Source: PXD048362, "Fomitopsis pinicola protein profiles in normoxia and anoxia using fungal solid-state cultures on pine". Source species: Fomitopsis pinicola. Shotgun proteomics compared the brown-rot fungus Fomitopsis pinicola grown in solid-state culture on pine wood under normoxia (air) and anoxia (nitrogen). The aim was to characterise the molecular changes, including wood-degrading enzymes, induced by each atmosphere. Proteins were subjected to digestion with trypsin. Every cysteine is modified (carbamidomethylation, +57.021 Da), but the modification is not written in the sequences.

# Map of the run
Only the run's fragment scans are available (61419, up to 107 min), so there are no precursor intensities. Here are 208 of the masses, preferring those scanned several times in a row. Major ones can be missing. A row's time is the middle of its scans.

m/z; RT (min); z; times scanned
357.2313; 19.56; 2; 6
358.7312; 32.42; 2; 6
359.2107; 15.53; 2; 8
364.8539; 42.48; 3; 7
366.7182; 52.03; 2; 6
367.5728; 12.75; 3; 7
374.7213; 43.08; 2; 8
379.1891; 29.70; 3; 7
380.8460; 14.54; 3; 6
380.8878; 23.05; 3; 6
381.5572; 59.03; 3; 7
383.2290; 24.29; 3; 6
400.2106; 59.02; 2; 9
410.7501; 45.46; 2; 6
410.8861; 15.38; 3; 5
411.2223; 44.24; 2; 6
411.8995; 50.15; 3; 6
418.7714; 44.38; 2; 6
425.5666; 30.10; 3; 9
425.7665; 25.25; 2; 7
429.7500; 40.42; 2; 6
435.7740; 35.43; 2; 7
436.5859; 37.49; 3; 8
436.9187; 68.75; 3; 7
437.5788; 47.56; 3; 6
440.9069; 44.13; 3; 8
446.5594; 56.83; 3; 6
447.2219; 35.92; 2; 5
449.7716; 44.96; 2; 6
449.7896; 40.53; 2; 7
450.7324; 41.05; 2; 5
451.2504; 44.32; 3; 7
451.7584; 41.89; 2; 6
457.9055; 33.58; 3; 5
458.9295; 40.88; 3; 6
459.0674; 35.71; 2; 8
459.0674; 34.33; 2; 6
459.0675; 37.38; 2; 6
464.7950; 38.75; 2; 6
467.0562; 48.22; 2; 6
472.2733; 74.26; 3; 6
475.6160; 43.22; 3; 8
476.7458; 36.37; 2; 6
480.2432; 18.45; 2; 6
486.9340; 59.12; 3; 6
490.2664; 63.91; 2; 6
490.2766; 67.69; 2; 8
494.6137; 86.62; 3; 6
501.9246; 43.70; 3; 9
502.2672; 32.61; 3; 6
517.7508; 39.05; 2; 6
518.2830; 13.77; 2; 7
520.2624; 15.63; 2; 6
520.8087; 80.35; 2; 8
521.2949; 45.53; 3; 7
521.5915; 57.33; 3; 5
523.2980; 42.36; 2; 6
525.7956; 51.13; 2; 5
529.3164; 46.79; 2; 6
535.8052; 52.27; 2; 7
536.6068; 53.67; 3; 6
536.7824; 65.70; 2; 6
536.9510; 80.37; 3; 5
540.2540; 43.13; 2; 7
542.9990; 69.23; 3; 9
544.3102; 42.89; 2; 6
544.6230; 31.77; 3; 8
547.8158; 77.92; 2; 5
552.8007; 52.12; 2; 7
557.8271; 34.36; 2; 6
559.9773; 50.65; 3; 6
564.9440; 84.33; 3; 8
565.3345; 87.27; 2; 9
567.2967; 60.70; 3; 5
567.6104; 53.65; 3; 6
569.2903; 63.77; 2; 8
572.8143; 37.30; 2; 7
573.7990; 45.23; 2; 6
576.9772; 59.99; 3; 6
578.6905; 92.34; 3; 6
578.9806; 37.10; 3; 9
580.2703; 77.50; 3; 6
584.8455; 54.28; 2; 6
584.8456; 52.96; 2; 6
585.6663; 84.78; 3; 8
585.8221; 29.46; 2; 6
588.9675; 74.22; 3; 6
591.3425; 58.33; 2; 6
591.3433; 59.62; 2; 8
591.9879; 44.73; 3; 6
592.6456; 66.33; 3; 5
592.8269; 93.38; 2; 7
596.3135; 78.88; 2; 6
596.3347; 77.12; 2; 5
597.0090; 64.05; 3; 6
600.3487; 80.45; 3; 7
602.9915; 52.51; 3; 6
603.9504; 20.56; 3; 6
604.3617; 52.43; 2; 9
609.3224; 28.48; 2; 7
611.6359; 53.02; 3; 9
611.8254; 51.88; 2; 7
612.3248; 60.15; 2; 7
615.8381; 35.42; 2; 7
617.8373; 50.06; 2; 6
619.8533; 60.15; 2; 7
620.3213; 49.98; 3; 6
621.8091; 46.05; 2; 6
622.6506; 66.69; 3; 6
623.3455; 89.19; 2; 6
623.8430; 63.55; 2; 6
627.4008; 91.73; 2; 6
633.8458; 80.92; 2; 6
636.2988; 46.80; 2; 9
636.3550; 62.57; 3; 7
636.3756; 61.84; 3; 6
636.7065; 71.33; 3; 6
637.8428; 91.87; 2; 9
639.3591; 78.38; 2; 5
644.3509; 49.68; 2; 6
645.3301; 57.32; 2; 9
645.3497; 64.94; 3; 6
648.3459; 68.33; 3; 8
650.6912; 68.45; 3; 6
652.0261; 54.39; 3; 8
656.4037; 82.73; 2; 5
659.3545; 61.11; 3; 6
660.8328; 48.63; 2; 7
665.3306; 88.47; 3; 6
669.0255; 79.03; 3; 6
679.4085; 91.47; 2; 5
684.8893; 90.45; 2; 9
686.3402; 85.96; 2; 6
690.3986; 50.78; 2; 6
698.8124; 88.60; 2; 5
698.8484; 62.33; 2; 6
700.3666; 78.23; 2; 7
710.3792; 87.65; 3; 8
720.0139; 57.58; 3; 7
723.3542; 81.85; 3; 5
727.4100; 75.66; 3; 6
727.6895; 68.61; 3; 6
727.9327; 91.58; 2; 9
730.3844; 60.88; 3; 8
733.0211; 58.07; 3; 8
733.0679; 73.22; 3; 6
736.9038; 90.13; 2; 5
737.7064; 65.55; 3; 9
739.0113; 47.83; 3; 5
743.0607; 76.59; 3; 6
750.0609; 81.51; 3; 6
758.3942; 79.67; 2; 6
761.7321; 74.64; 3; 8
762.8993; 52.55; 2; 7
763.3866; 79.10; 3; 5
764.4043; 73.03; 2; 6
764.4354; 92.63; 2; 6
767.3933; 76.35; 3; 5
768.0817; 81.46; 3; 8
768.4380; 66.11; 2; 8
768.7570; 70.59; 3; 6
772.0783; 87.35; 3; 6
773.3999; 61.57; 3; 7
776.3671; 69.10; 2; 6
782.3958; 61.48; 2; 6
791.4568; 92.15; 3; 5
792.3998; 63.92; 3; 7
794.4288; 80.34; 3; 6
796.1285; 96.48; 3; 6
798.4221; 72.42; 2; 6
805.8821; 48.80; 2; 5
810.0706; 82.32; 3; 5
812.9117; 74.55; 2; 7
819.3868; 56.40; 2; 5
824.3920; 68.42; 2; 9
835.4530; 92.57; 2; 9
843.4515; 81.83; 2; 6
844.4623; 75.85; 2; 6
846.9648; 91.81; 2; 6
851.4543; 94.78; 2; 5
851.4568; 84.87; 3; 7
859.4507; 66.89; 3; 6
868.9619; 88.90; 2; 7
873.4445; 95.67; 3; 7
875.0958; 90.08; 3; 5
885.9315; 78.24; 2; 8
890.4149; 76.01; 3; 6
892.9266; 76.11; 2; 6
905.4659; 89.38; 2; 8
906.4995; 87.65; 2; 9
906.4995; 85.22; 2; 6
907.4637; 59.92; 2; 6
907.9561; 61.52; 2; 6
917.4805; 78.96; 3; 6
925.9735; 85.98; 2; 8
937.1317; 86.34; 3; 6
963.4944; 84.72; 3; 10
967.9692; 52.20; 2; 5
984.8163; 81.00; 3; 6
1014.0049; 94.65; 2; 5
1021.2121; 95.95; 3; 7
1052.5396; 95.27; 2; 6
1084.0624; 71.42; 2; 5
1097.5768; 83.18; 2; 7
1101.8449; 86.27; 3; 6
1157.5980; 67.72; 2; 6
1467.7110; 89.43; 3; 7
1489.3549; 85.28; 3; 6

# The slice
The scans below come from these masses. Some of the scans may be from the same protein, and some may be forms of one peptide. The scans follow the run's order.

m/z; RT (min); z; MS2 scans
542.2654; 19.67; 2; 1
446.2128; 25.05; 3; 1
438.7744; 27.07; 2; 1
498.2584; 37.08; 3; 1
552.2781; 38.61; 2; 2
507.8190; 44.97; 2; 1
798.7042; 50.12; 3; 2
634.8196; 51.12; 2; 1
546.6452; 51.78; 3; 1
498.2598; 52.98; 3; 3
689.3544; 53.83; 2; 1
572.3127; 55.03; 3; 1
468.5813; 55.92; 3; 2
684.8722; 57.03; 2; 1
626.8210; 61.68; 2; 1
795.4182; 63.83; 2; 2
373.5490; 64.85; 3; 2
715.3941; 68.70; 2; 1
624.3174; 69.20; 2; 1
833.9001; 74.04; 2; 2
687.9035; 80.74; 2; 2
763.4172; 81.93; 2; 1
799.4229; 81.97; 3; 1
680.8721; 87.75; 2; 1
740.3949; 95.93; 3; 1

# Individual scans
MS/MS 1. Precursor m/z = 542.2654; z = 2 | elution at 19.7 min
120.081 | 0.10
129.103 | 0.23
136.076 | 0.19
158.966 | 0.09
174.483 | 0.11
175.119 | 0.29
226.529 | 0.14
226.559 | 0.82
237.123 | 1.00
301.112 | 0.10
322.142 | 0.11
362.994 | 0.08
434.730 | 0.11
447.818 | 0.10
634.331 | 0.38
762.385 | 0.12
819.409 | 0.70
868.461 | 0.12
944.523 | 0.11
First choice: TYGQGPYAAR 90%
From: 26S proteasome regulatory subunit 7 homolog (FOMPIDRAFT_1039237, S8G6Y1, Fomitopsis schrenkii)
Marked peaks:
* 136.076 = imm Y
* 175.119 = y1
* 237.123 = a2
* 322.142 = b3
* 634.331 = y6
* 762.385 = y7
* 819.409 = y8

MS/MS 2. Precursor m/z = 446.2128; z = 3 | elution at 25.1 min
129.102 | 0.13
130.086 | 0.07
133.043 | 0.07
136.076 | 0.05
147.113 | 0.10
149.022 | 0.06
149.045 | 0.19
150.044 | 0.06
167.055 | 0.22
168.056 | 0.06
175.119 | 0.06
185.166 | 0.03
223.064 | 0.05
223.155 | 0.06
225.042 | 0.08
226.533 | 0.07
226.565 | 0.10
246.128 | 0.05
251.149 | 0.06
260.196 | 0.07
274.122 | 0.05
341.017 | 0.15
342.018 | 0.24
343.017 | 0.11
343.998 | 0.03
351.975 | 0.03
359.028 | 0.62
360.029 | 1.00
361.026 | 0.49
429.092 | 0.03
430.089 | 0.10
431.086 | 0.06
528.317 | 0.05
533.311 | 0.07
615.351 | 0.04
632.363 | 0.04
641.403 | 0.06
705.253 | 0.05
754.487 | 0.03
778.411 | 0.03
First choice: CAKDDDVCILK 90%
From: DNA sliding clamp PCNA (FOMPIDRAFT_1168664, S8DW16, Fomitopsis schrenkii)
Marked peaks:
* 129.102 = y1-18
* 130.086 = y1-17
* 133.043 = a1
* 147.113 = y1
* 260.196 = y2
* 533.311 = y4
* 615.351 = y5-17
* 705.253 = b6

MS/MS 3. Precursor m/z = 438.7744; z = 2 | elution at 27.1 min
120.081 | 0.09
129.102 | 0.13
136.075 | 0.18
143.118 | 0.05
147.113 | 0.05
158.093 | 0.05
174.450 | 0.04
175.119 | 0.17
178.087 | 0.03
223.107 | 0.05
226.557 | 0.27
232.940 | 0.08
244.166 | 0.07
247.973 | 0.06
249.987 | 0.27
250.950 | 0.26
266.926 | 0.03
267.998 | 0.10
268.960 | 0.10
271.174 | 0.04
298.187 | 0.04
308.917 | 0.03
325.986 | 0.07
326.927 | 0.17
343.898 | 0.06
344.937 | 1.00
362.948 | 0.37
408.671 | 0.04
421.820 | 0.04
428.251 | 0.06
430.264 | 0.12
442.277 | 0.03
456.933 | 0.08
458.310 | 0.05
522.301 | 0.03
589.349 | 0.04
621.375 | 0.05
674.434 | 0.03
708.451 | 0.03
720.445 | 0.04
First choice: RVVSFLR 90%
From: EthD domain-containing protein (FOMPIDRAFT_1029776, S8FTN3, Fomitopsis schrenkii)
Marked peaks:
* 120.081 = imm F
* 158.093 = y1-17
* 175.119 = y1
* 271.174 = y2-17
* 430.264 = prec-17^2
* 442.277 = b4
* 522.301 = y4
* 589.349 = b5
* 621.375 = y5
* 720.445 = y6

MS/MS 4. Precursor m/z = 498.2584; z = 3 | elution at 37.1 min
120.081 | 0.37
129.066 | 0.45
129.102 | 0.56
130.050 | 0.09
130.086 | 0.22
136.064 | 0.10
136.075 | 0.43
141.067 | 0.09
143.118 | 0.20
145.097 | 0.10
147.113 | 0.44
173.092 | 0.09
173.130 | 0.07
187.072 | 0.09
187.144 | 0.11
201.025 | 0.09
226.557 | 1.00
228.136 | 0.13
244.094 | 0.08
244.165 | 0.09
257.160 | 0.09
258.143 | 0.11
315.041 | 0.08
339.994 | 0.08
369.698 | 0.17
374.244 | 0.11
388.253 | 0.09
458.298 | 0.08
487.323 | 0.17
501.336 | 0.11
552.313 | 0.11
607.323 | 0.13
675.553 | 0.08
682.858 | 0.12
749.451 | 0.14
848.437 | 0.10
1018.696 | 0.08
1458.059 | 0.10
First choice: GADEQDKYVINIK 99%
From: 26S proteasome regulatory subunit 7 homolog (FOMPIDRAFT_1039237, S8G6Y1, Fomitopsis schrenkii)
Marked peaks:
* 129.066 = b2
* 129.102 = y1-18
* 130.086 = y1-17
* 136.075 = imm Y
* 147.113 = y1
* 244.094 = b3
* 244.165 = y4^2
* 374.244 = y3
* 487.323 = y4
* 552.313 = y9-17^2
* 682.858 = y11^2
* 749.451 = y6

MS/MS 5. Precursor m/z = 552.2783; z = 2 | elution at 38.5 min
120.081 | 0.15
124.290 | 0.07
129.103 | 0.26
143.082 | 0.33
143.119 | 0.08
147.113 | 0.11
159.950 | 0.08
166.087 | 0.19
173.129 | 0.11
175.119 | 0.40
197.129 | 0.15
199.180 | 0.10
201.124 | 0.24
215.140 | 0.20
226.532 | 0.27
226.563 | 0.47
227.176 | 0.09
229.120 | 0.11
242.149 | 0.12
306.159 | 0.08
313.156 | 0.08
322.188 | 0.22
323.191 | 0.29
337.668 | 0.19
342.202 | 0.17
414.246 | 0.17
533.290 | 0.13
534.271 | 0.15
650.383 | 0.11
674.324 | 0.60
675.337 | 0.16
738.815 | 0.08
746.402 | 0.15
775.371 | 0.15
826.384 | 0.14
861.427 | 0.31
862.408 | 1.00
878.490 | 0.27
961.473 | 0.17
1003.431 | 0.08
First choice: AAVSTPWSER 99%
From: EthD domain-containing protein (FOMPIDRAFT_1029776, S8FTN3, Fomitopsis schrenkii)
Marked peaks:
* 143.082 = b2
* 175.119 = y1
* 242.149 = b3
* 337.668 = y5^2
* 674.324 = y5
* 775.371 = y6
* 862.408 = y7
* 961.473 = y8

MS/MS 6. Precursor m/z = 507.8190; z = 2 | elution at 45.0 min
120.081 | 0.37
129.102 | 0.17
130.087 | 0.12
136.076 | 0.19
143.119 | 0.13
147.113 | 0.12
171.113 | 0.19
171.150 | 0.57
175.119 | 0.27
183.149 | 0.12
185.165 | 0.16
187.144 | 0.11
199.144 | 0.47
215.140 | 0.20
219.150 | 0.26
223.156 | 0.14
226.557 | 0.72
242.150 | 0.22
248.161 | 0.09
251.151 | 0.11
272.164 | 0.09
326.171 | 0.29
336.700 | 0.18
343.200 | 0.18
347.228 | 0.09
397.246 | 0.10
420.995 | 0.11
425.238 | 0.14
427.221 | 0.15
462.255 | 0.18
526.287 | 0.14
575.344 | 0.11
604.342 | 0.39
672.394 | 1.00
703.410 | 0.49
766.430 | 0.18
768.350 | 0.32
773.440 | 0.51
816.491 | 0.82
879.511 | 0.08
First choice: VVIVTNLTR 99%
From: RRM domain-containing protein (DAEQUDRAFT_807449, A0A165U2B9, Daedalea quercina)
Marked peaks:
* 171.150 = a2
* 175.119 = y1
* 199.144 = b2
* 343.200 = y6-18^2
* 604.342 = y5
* 703.410 = y6
* 816.491 = y7

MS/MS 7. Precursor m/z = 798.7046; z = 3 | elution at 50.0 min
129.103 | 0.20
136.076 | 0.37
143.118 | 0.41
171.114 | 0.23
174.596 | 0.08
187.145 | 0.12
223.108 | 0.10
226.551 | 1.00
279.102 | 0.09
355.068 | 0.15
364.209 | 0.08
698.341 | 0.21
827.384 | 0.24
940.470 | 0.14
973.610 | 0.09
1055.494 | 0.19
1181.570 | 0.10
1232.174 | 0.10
First choice: AVDGEKPTYGASYDLESYEATK 60%
From: EthD domain-containing protein (FOMPIDRAFT_1029776, S8FTN3, Fomitopsis schrenkii), if the peptide is right
Marked peaks:
* 129.103 = y1-18
* 136.076 = imm Y
* 143.118 = a2
* 171.114 = b2
* 279.102 = int YD
* 698.341 = y6
* 827.384 = y7
* 940.470 = y8
* 1055.494 = y9

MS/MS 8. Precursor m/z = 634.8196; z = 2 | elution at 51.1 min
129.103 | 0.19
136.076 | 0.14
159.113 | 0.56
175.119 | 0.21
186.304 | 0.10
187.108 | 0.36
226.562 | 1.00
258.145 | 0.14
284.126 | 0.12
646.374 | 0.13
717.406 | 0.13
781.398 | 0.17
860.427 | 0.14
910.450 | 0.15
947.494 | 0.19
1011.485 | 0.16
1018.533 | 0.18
First choice: SVATEAGM[Oxidation]FAIR 90%
From: 26S proteasome regulatory subunit 7 homolog (FOMPIDRAFT_1039237, S8G6Y1, Fomitopsis schrenkii)
Marked peaks:
* 159.113 = a2
* 175.119 = y1
* 187.108 = b2
* 258.145 = b3
* 717.406 = y7-64
* 781.398 = y7
* 910.450 = y8
* 947.494 = y9-64
* 1011.485 = y9
* 1018.533 = y10-64

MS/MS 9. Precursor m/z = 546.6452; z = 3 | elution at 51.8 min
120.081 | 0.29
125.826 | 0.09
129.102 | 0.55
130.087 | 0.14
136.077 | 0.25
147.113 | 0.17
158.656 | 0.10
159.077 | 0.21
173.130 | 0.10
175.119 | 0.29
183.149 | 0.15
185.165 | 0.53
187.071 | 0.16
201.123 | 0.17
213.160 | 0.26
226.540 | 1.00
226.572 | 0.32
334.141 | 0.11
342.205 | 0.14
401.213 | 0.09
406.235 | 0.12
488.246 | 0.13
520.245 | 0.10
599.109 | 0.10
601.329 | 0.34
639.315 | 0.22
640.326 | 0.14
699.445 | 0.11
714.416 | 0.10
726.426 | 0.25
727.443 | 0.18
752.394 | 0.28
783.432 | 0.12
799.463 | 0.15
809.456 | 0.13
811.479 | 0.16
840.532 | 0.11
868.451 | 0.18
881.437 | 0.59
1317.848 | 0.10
First choice: LREVVETPLLSPER 99%
From: 26S proteasome regulatory subunit 7 homolog (FOMPIDRAFT_1039237, S8G6Y1, Fomitopsis schrenkii)
Marked peaks:
* 175.119 = y1
* 401.213 = y3
* 406.235 = y7^2
* 488.246 = y4
* 601.329 = y5
* 714.416 = y6
* 726.426 = b6
* 809.456 = b7-18
* 811.479 = y7

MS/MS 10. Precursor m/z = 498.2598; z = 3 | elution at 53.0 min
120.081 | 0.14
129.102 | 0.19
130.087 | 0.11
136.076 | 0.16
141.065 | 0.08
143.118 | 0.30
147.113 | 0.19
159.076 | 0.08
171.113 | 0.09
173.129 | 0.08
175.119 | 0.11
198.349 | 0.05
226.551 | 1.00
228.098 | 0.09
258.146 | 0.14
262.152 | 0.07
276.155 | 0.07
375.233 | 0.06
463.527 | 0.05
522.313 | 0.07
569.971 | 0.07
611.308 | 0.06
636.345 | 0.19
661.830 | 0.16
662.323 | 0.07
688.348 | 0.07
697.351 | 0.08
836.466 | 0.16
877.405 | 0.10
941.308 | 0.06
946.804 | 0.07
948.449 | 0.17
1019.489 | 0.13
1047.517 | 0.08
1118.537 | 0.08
First choice: VATERDFLDAVEK 99%
From: 26S proteasome regulatory subunit 7 homolog (FOMPIDRAFT_1039237, S8G6Y1, Fomitopsis schrenkii)
Marked peaks:
* 120.081 = imm F
* 129.102 = y1-18
* 130.087 = y1-17
* 143.118 = a2
* 147.113 = y1
* 171.113 = b2
* 258.146 = y2-18
* 276.155 = y2
* 611.308 = y10^2
* 661.830 = y11^2
* 688.348 = y12-18^2
* 697.351 = y12^2
* 1047.517 = b9
* 1118.537 = b10

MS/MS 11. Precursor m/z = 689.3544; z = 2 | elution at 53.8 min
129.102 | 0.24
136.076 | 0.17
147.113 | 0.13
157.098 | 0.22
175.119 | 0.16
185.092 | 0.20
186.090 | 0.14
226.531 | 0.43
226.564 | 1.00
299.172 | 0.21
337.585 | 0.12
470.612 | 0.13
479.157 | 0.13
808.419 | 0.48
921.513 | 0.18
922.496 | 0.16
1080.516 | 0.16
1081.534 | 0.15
First choice: SPSNAIGYLDNVK 90%
From: Acetyl-CoA synthetase-like protein (FOMPIDRAFT_150709, S8DTQ1, Fomitopsis schrenkii)
Marked peaks:
* 129.102 = y1-18
* 136.076 = imm Y
* 147.113 = y1
* 157.098 = a2
* 185.092 = b2
* 299.172 = int NAI
* 808.419 = y7
* 921.513 = y8

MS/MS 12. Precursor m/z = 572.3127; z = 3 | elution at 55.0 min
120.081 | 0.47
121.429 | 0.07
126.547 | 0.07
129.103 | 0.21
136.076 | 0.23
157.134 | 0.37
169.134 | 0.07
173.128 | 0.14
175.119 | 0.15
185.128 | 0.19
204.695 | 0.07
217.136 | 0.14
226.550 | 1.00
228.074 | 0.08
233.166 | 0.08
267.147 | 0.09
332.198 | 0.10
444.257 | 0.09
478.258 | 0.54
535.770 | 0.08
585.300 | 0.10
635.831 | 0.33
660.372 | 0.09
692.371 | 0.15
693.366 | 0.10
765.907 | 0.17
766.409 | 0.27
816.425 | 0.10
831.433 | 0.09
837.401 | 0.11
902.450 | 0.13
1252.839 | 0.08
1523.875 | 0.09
First choice: AIFLTVDAPVGGNRER 90%
From: L-lactate dehydrogenase (cytochrome) (FOMPIDRAFT_84691, S8EJ16, Fomitopsis schrenkii)
Marked peaks:
* 120.081 = imm F
* 157.134 = a2
* 175.119 = y1
* 185.128 = b2
* 332.198 = b3
* 478.258 = y9^2
* 535.770 = y10^2
* 585.300 = y11^2
* 635.831 = y12^2
* 692.371 = y13^2
* 765.907 = y14^2
* 766.409 = y14^2 isotope

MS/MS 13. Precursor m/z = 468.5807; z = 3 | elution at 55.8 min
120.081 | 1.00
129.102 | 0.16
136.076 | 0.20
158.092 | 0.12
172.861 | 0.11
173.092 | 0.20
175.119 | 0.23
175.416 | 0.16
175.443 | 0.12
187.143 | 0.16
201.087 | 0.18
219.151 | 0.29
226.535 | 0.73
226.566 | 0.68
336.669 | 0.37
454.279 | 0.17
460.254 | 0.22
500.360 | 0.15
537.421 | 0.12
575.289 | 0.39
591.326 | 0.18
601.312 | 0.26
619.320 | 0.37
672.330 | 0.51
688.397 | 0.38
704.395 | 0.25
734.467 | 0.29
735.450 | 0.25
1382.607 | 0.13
First choice: RVEFSLPDVEGR 90%
From: 26S proteasome regulatory subunit 7 homolog (FOMPIDRAFT_1039237, S8G6Y1, Fomitopsis schrenkii)
Marked peaks:
* 120.081 = b2-17^2
* 158.092 = y1-17
* 175.119 = y1
* 336.669 = y6^2
* 460.254 = y4
* 591.326 = a5
* 601.312 = b5-18
* 619.320 = b5
* 672.330 = y6

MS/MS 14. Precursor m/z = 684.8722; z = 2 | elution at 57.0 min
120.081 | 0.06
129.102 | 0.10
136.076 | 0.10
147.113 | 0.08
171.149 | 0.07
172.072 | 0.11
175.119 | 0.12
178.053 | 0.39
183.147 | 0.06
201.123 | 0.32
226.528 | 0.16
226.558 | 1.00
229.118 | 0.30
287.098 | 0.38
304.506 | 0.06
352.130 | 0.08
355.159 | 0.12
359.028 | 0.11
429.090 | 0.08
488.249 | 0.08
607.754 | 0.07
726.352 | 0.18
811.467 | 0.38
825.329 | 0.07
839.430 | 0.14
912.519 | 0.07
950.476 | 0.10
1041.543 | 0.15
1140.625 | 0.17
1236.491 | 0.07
Compared with scan 9, the neutral mass is about 269.18 Da lighter. The peaks in common include scan 9's y1, y4 and y7.
First choice: EVVETPLLSPER 99%
From: 26S proteasome regulatory subunit 7 homolog (FOMPIDRAFT_1039237, S8G6Y1, Fomitopsis schrenkii)
Marked peaks:
* 175.119 = y1
* 201.123 = a2
* 229.118 = b2
* 488.249 = y4
* 811.467 = y7
* 912.519 = y8
* 1041.543 = y9
* 1140.625 = y10

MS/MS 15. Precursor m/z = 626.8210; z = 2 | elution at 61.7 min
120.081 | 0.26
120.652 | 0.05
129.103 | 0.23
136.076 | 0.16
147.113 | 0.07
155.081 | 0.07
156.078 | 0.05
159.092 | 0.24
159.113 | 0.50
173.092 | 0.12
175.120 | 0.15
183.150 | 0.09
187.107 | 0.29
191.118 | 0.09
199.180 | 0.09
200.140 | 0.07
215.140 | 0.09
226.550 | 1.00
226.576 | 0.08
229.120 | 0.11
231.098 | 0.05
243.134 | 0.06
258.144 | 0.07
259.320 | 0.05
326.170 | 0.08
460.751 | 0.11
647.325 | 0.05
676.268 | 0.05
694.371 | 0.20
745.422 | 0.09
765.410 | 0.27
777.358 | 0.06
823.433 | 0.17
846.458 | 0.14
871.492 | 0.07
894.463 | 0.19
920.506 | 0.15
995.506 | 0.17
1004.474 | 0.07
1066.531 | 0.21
Against scan 8, the neutral mass is about 16.00 Da lighter. Shared peaks include that scan's b2, b3 and y1. Shifted by that mass: scan 8's y7 to 765.410, y8 to 894.463, y9 to 995.506.
First choice: SVATEAGMFAIR 99%
From: 26S proteasome regulatory subunit 7 homolog (FOMPIDRAFT_1039237, S8G6Y1, Fomitopsis schrenkii)
Marked peaks:
* 120.081 = imm F
* 159.113 = a2
* 175.120 = y1
* 187.107 = b2
* 258.144 = b3
* 694.371 = y6
* 765.410 = y7
* 894.463 = y8
* 995.506 = y9
* 1066.531 = y10

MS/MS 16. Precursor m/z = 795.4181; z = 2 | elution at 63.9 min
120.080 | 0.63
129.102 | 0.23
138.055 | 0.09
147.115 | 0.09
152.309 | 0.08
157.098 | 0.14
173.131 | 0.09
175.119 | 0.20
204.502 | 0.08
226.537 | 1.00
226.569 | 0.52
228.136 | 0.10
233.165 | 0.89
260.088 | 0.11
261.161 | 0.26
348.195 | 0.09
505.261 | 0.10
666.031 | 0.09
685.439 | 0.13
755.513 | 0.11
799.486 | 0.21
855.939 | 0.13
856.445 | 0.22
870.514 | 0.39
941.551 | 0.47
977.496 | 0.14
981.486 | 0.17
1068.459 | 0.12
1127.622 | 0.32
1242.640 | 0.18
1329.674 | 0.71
First choice: FISDGEAANGNILLR 99%
From: DNA sliding clamp PCNA (FOMPIDRAFT_1168664, S8DW16, Fomitopsis schrenkii)
Marked peaks:
* 120.080 = imm F
* 175.119 = y1
* 228.136 = int NI
* 233.165 = a2
* 260.088 = int SDG
* 261.161 = b2
* 348.195 = b3
* 685.439 = y6
* 799.486 = y7
* 870.514 = y8
* 941.551 = y9
* 1127.622 = y11
* 1242.640 = y12
* 1329.674 = y13

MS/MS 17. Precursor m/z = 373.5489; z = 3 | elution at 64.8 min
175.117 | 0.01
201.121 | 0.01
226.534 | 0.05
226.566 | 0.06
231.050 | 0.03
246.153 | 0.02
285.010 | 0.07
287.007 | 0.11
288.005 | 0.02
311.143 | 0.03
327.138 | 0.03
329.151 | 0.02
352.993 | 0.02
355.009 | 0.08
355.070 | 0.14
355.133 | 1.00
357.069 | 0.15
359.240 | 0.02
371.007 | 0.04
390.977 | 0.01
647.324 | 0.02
First choice: DIRFDLIAR 90%
From: 26S proteasome regulatory subunit 7 homolog (FOMPIDRAFT_1039237, S8G6Y1, Fomitopsis schrenkii)
Marked peaks:
* 175.117 = y1
* 201.121 = a2
* 246.153 = y2
* 359.240 = y3
* 647.324 = b5

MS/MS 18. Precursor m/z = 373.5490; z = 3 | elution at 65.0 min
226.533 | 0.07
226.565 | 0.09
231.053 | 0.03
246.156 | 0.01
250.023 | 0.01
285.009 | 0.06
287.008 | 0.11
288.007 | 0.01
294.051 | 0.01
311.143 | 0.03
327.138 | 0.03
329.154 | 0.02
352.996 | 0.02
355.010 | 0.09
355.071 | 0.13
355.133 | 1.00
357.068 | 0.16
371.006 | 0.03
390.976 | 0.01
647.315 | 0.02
First choice: DIRFDLIAR 90%
From: 26S proteasome regulatory subunit 7 homolog (FOMPIDRAFT_1039237, S8G6Y1, Fomitopsis schrenkii)
Marked peaks:
* 246.156 = y2
* 647.315 = b5

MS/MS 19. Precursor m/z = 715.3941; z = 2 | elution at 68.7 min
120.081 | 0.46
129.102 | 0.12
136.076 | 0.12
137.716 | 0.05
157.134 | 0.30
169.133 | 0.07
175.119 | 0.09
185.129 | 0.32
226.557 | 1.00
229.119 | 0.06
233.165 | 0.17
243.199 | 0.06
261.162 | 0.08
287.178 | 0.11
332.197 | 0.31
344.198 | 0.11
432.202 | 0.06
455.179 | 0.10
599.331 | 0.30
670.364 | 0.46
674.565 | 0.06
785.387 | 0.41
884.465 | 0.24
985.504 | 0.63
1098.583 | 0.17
Compared with scan 12, this peptide measures about 285.14 Da lighter. The peaks in common include that scan's b2, b3 and y1.
First choice: AIFLTVDAPVGGNR 99%
From: L-lactate dehydrogenase (cytochrome) (FOMPIDRAFT_84691, S8EJ16, Fomitopsis schrenkii)
Marked peaks:
* 120.081 = imm F
* 157.134 = a2
* 175.119 = y1
* 185.129 = b2
* 233.165 = int IF-28
* 261.162 = int IF
* 332.197 = b3
* 599.331 = y6
* 670.364 = y7
* 785.387 = y8
* 884.465 = y9
* 985.504 = y10
* 1098.583 = y11

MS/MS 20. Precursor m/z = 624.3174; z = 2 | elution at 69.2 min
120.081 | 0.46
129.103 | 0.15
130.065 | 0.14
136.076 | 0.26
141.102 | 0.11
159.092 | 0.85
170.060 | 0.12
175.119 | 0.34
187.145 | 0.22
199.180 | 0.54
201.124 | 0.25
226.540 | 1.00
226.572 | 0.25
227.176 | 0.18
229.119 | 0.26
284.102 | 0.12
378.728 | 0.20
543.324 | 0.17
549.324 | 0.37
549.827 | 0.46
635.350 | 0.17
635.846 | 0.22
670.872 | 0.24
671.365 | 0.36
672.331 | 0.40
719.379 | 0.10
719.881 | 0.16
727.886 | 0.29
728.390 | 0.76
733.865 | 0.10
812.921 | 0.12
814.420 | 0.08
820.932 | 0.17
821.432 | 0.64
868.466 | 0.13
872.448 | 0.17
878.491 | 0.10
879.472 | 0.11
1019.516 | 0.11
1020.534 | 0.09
First choice: VEFSLPDVEGR 90%
From: 26S proteasome regulatory subunit 7 homolog (FOMPIDRAFT_1039237, S8G6Y1, Fomitopsis schrenkii)
Marked peaks:
* 120.081 = imm F
* 175.119 = y1
* 201.124 = a2
* 229.119 = b2
* 672.331 = y6
* 872.448 = y8
* 1019.516 = y9

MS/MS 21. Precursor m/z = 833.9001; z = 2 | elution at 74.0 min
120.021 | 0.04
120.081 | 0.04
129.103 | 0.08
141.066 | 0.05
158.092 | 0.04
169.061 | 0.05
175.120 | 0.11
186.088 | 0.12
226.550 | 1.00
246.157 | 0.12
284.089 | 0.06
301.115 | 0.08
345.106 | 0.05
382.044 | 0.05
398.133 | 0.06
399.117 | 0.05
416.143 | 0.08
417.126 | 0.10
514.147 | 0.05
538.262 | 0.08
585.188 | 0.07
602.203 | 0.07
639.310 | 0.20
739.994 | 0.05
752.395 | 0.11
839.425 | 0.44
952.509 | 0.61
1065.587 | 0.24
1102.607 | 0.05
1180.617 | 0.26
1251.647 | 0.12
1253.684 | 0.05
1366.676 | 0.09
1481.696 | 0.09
First choice: ANDDADILSLTYEAR 99%
From: DNA sliding clamp PCNA (FOMPIDRAFT_1168664, S8DW16, Fomitopsis schrenkii)
Marked peaks:
* 158.092 = a2
* 169.061 = b2-17
* 175.120 = y1
* 186.088 = b2
* 246.157 = y2
* 284.089 = b3-17
* 301.115 = b3
* 345.106 = int NDD
* 398.133 = b4-18
* 399.117 = b4-17
* 416.143 = b4
* 417.126 = int DDAD
* 538.262 = y4
* 585.188 = b6-17
* 602.203 = b6
* 639.310 = y5
* 752.395 = y6
* 839.425 = y7
* 952.509 = y8
* 1065.587 = y9
* 1180.617 = y10
* 1251.647 = y11
* 1366.676 = y12
* 1481.696 = y13

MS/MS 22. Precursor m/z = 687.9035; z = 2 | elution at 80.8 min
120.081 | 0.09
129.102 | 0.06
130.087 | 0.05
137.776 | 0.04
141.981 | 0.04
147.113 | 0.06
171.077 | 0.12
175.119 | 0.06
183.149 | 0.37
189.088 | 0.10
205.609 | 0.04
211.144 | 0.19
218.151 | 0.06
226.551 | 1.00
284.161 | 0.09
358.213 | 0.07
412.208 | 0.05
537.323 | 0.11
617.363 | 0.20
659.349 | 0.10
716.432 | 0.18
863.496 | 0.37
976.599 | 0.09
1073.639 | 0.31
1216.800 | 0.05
First choice: STLPIFVSAAGLAK 99%
From: L-lactate dehydrogenase (cytochrome) (FOMPIDRAFT_84691, S8EJ16, Fomitopsis schrenkii)
Marked peaks:
* 120.081 = imm F
* 129.102 = y1-18
* 130.087 = y1-17
* 147.113 = y1
* 171.077 = b2-18
* 183.149 = int LP-28
* 189.088 = b2
* 211.144 = int LP
* 218.151 = y2
* 284.161 = b3-18
* 358.213 = int PIF
* 537.323 = y11^2
* 617.363 = y7
* 716.432 = y8
* 863.496 = y9
* 1073.639 = y11

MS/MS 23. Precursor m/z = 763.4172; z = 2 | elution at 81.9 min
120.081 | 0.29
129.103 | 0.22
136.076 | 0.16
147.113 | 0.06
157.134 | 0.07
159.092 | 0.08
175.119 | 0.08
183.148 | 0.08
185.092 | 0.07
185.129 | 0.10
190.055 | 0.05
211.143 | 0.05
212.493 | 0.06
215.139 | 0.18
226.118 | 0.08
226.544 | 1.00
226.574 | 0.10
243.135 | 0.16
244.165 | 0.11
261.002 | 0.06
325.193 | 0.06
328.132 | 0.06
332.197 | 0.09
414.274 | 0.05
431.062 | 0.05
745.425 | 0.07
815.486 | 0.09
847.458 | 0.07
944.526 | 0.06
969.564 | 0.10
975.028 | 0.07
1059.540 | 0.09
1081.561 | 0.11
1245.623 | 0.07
First choice: LAFLSFSSGTTGLPK 99%
From: Acetyl-CoA synthetase-like protein (FOMPIDRAFT_150709, S8DTQ1, Fomitopsis schrenkii)
Marked peaks:
* 120.081 = imm F
* 129.103 = y1-18
* 147.113 = y1
* 157.134 = a2
* 185.129 = b2
* 244.165 = y2
* 332.197 = b3
* 414.274 = y4
* 847.458 = y9
* 1081.561 = y11

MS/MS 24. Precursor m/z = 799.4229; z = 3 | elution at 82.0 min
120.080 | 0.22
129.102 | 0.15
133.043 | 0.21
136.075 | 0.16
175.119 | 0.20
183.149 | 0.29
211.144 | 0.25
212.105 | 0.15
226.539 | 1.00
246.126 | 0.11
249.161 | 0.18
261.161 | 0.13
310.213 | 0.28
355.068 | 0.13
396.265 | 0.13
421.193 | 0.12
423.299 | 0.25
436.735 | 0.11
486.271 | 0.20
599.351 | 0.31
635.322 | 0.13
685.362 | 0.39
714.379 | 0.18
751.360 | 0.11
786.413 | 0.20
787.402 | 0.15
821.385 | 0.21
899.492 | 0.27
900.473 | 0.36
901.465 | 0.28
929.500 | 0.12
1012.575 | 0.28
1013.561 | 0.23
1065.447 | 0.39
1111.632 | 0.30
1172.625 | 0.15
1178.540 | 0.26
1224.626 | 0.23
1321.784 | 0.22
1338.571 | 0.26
First choice: LGIKESDTGLASPNLWDLPVDR 90%
From: 26S proteasome regulatory subunit 7 homolog (FOMPIDRAFT_1039237, S8G6Y1, Fomitopsis schrenkii)
Marked peaks:
* 175.119 = y1
* 310.213 = int LPV
* 486.271 = y4
* 599.351 = y5
* 714.379 = y6
* 900.473 = y7
* 901.465 = b9
* 1013.561 = y8
* 1172.625 = b12
* 1224.626 = y10
Apparently also in the isolation window: IFCLDEADEMLSR [z=2] - b2 261.161, b3 421.193, y5 635.322, y7 821.385, y9 1065.447, y10 1178.540, y11 1338.571

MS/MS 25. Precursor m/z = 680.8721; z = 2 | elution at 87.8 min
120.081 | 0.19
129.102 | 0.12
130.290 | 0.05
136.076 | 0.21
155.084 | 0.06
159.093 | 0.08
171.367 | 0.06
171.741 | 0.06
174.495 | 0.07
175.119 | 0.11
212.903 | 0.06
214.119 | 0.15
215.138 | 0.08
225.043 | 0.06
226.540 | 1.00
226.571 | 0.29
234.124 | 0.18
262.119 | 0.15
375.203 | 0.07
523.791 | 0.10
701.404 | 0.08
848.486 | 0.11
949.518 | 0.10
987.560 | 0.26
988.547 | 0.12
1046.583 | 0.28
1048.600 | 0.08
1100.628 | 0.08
First choice: VNTPTFLNWIR 99%
From: EthD domain-containing protein (FOMPIDRAFT_1029776, S8FTN3, Fomitopsis schrenkii)
Marked peaks:
* 120.081 = imm F
* 159.093 = imm W
* 175.119 = y1
* 214.119 = b2
* 375.203 = int FLN
* 523.791 = y8^2
* 701.404 = y5
* 848.486 = y6
* 949.518 = y7
* 1046.583 = y8

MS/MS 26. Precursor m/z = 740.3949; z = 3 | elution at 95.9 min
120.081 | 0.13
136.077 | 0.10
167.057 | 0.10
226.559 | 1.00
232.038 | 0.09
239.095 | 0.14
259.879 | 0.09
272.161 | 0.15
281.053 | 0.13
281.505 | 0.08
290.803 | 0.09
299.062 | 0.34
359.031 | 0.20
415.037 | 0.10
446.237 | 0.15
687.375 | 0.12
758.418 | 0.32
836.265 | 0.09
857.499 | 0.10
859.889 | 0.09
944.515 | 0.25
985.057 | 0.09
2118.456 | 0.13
First choice: TGIIQMVSSASSLSVAQIAEAR 90%
From: L-lactate dehydrogenase (cytochrome) (FOMPIDRAFT_84691, S8EJ16, Fomitopsis schrenkii)
Marked peaks:
* 272.161 = b3
* 446.237 = y4
* 687.375 = y6
* 758.418 = y7
* 944.515 = y9

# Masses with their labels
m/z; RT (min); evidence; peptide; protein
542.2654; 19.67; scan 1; TYGQGPYAAR; 26S proteasome regulatory subunit 7 homolog (S8G6Y1)
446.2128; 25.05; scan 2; CAKDDDVCILK; DNA sliding clamp PCNA (S8DW16)
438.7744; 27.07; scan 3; RVVSFLR; EthD domain-containing protein (S8FTN3)
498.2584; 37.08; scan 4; GADEQDKYVINIK; 26S proteasome regulatory subunit 7 homolog (S8G6Y1)
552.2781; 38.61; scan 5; AAVSTPWSER; EthD domain-containing protein (S8FTN3)
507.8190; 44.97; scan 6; VVIVTNLTR; RRM domain-containing protein (A0A165U2B9)
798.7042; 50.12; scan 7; AVDGEKPTYGASYDLESYEATK (uncertain); EthD domain-containing protein (S8FTN3), if the peptide is right
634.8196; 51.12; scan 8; SVATEAGM[Oxidation]FAIR; 26S proteasome regulatory subunit 7 homolog (S8G6Y1)
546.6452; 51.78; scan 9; LREVVETPLLSPER; 26S proteasome regulatory subunit 7 homolog (S8G6Y1)
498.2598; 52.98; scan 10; VATERDFLDAVEK; 26S proteasome regulatory subunit 7 homolog (S8G6Y1)
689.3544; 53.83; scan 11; SPSNAIGYLDNVK; Acetyl-CoA synthetase-like protein (S8DTQ1)
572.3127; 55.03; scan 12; AIFLTVDAPVGGNRER; L-lactate dehydrogenase (cytochrome) (S8EJ16)
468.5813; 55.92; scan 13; RVEFSLPDVEGR; 26S proteasome regulatory subunit 7 homolog (S8G6Y1)
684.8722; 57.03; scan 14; EVVETPLLSPER; 26S proteasome regulatory subunit 7 homolog (S8G6Y1)
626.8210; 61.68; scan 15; SVATEAGMFAIR; 26S proteasome regulatory subunit 7 homolog (S8G6Y1)
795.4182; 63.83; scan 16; FISDGEAANGNILLR; DNA sliding clamp PCNA (S8DW16)
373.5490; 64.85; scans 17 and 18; DIRFDLIAR; 26S proteasome regulatory subunit 7 homolog (S8G6Y1)
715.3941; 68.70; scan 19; AIFLTVDAPVGGNR; L-lactate dehydrogenase (cytochrome) (S8EJ16)
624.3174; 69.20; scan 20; VEFSLPDVEGR; 26S proteasome regulatory subunit 7 homolog (S8G6Y1)
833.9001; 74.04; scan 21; ANDDADILSLTYEAR; DNA sliding clamp PCNA (S8DW16)
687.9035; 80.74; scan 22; STLPIFVSAAGLAK; L-lactate dehydrogenase (cytochrome) (S8EJ16)
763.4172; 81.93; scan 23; LAFLSFSSGTTGLPK; Acetyl-CoA synthetase-like protein (S8DTQ1)
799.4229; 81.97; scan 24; LGIKESDTGLASPNLWDLPVDR; 26S proteasome regulatory subunit 7 homolog (S8G6Y1)
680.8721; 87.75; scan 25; VNTPTFLNWIR; EthD domain-containing protein (S8FTN3)
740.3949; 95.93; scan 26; TGIIQMVSSASSLSVAQIAEAR; L-lactate dehydrogenase (cytochrome) (S8EJ16)

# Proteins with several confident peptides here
- Scans 1, 4, 8, 9, 10, 13, 14, 15, 17, 18, 20 and 24: 10 peptides of 26S proteasome regulatory subunit 7 homolog (FOMPIDRAFT_1039237, S8G6Y1, Fomitopsis schrenkii). These scans cover residues 36-45, 64-85, 127-139, 210-223, 363-374, 390-398, 410-421 and 426-438 of its 864 residues.
- Scans 2, 16 and 21: 3 peptides of DNA sliding clamp PCNA (FOMPIDRAFT_1168664, S8DW16, Fomitopsis schrenkii). These scans cover residues 81-106 and 169-183 of its 366 residues.
- Scans 3, 5 and 25: 3 peptides of EthD domain-containing protein (FOMPIDRAFT_1029776, S8FTN3, Fomitopsis schrenkii). These scans cover residues 35-45, 201-210 and 221-227 of its 231 residues. Scan 7 may belong here too.
- Scans 11 and 23: 2 peptides of Acetyl-CoA synthetase-like protein (FOMPIDRAFT_150709, S8DTQ1, Fomitopsis schrenkii). These scans cover residues 196-210 and 407-419 of its 572 residues.
- Scans 12, 19, 22 and 26: 4 peptides of L-lactate dehydrogenase (cytochrome) (FOMPIDRAFT_84691, S8EJ16, Fomitopsis schrenkii). These scans cover residues 182-195, 212-233 and 267-282 of its 490 residues.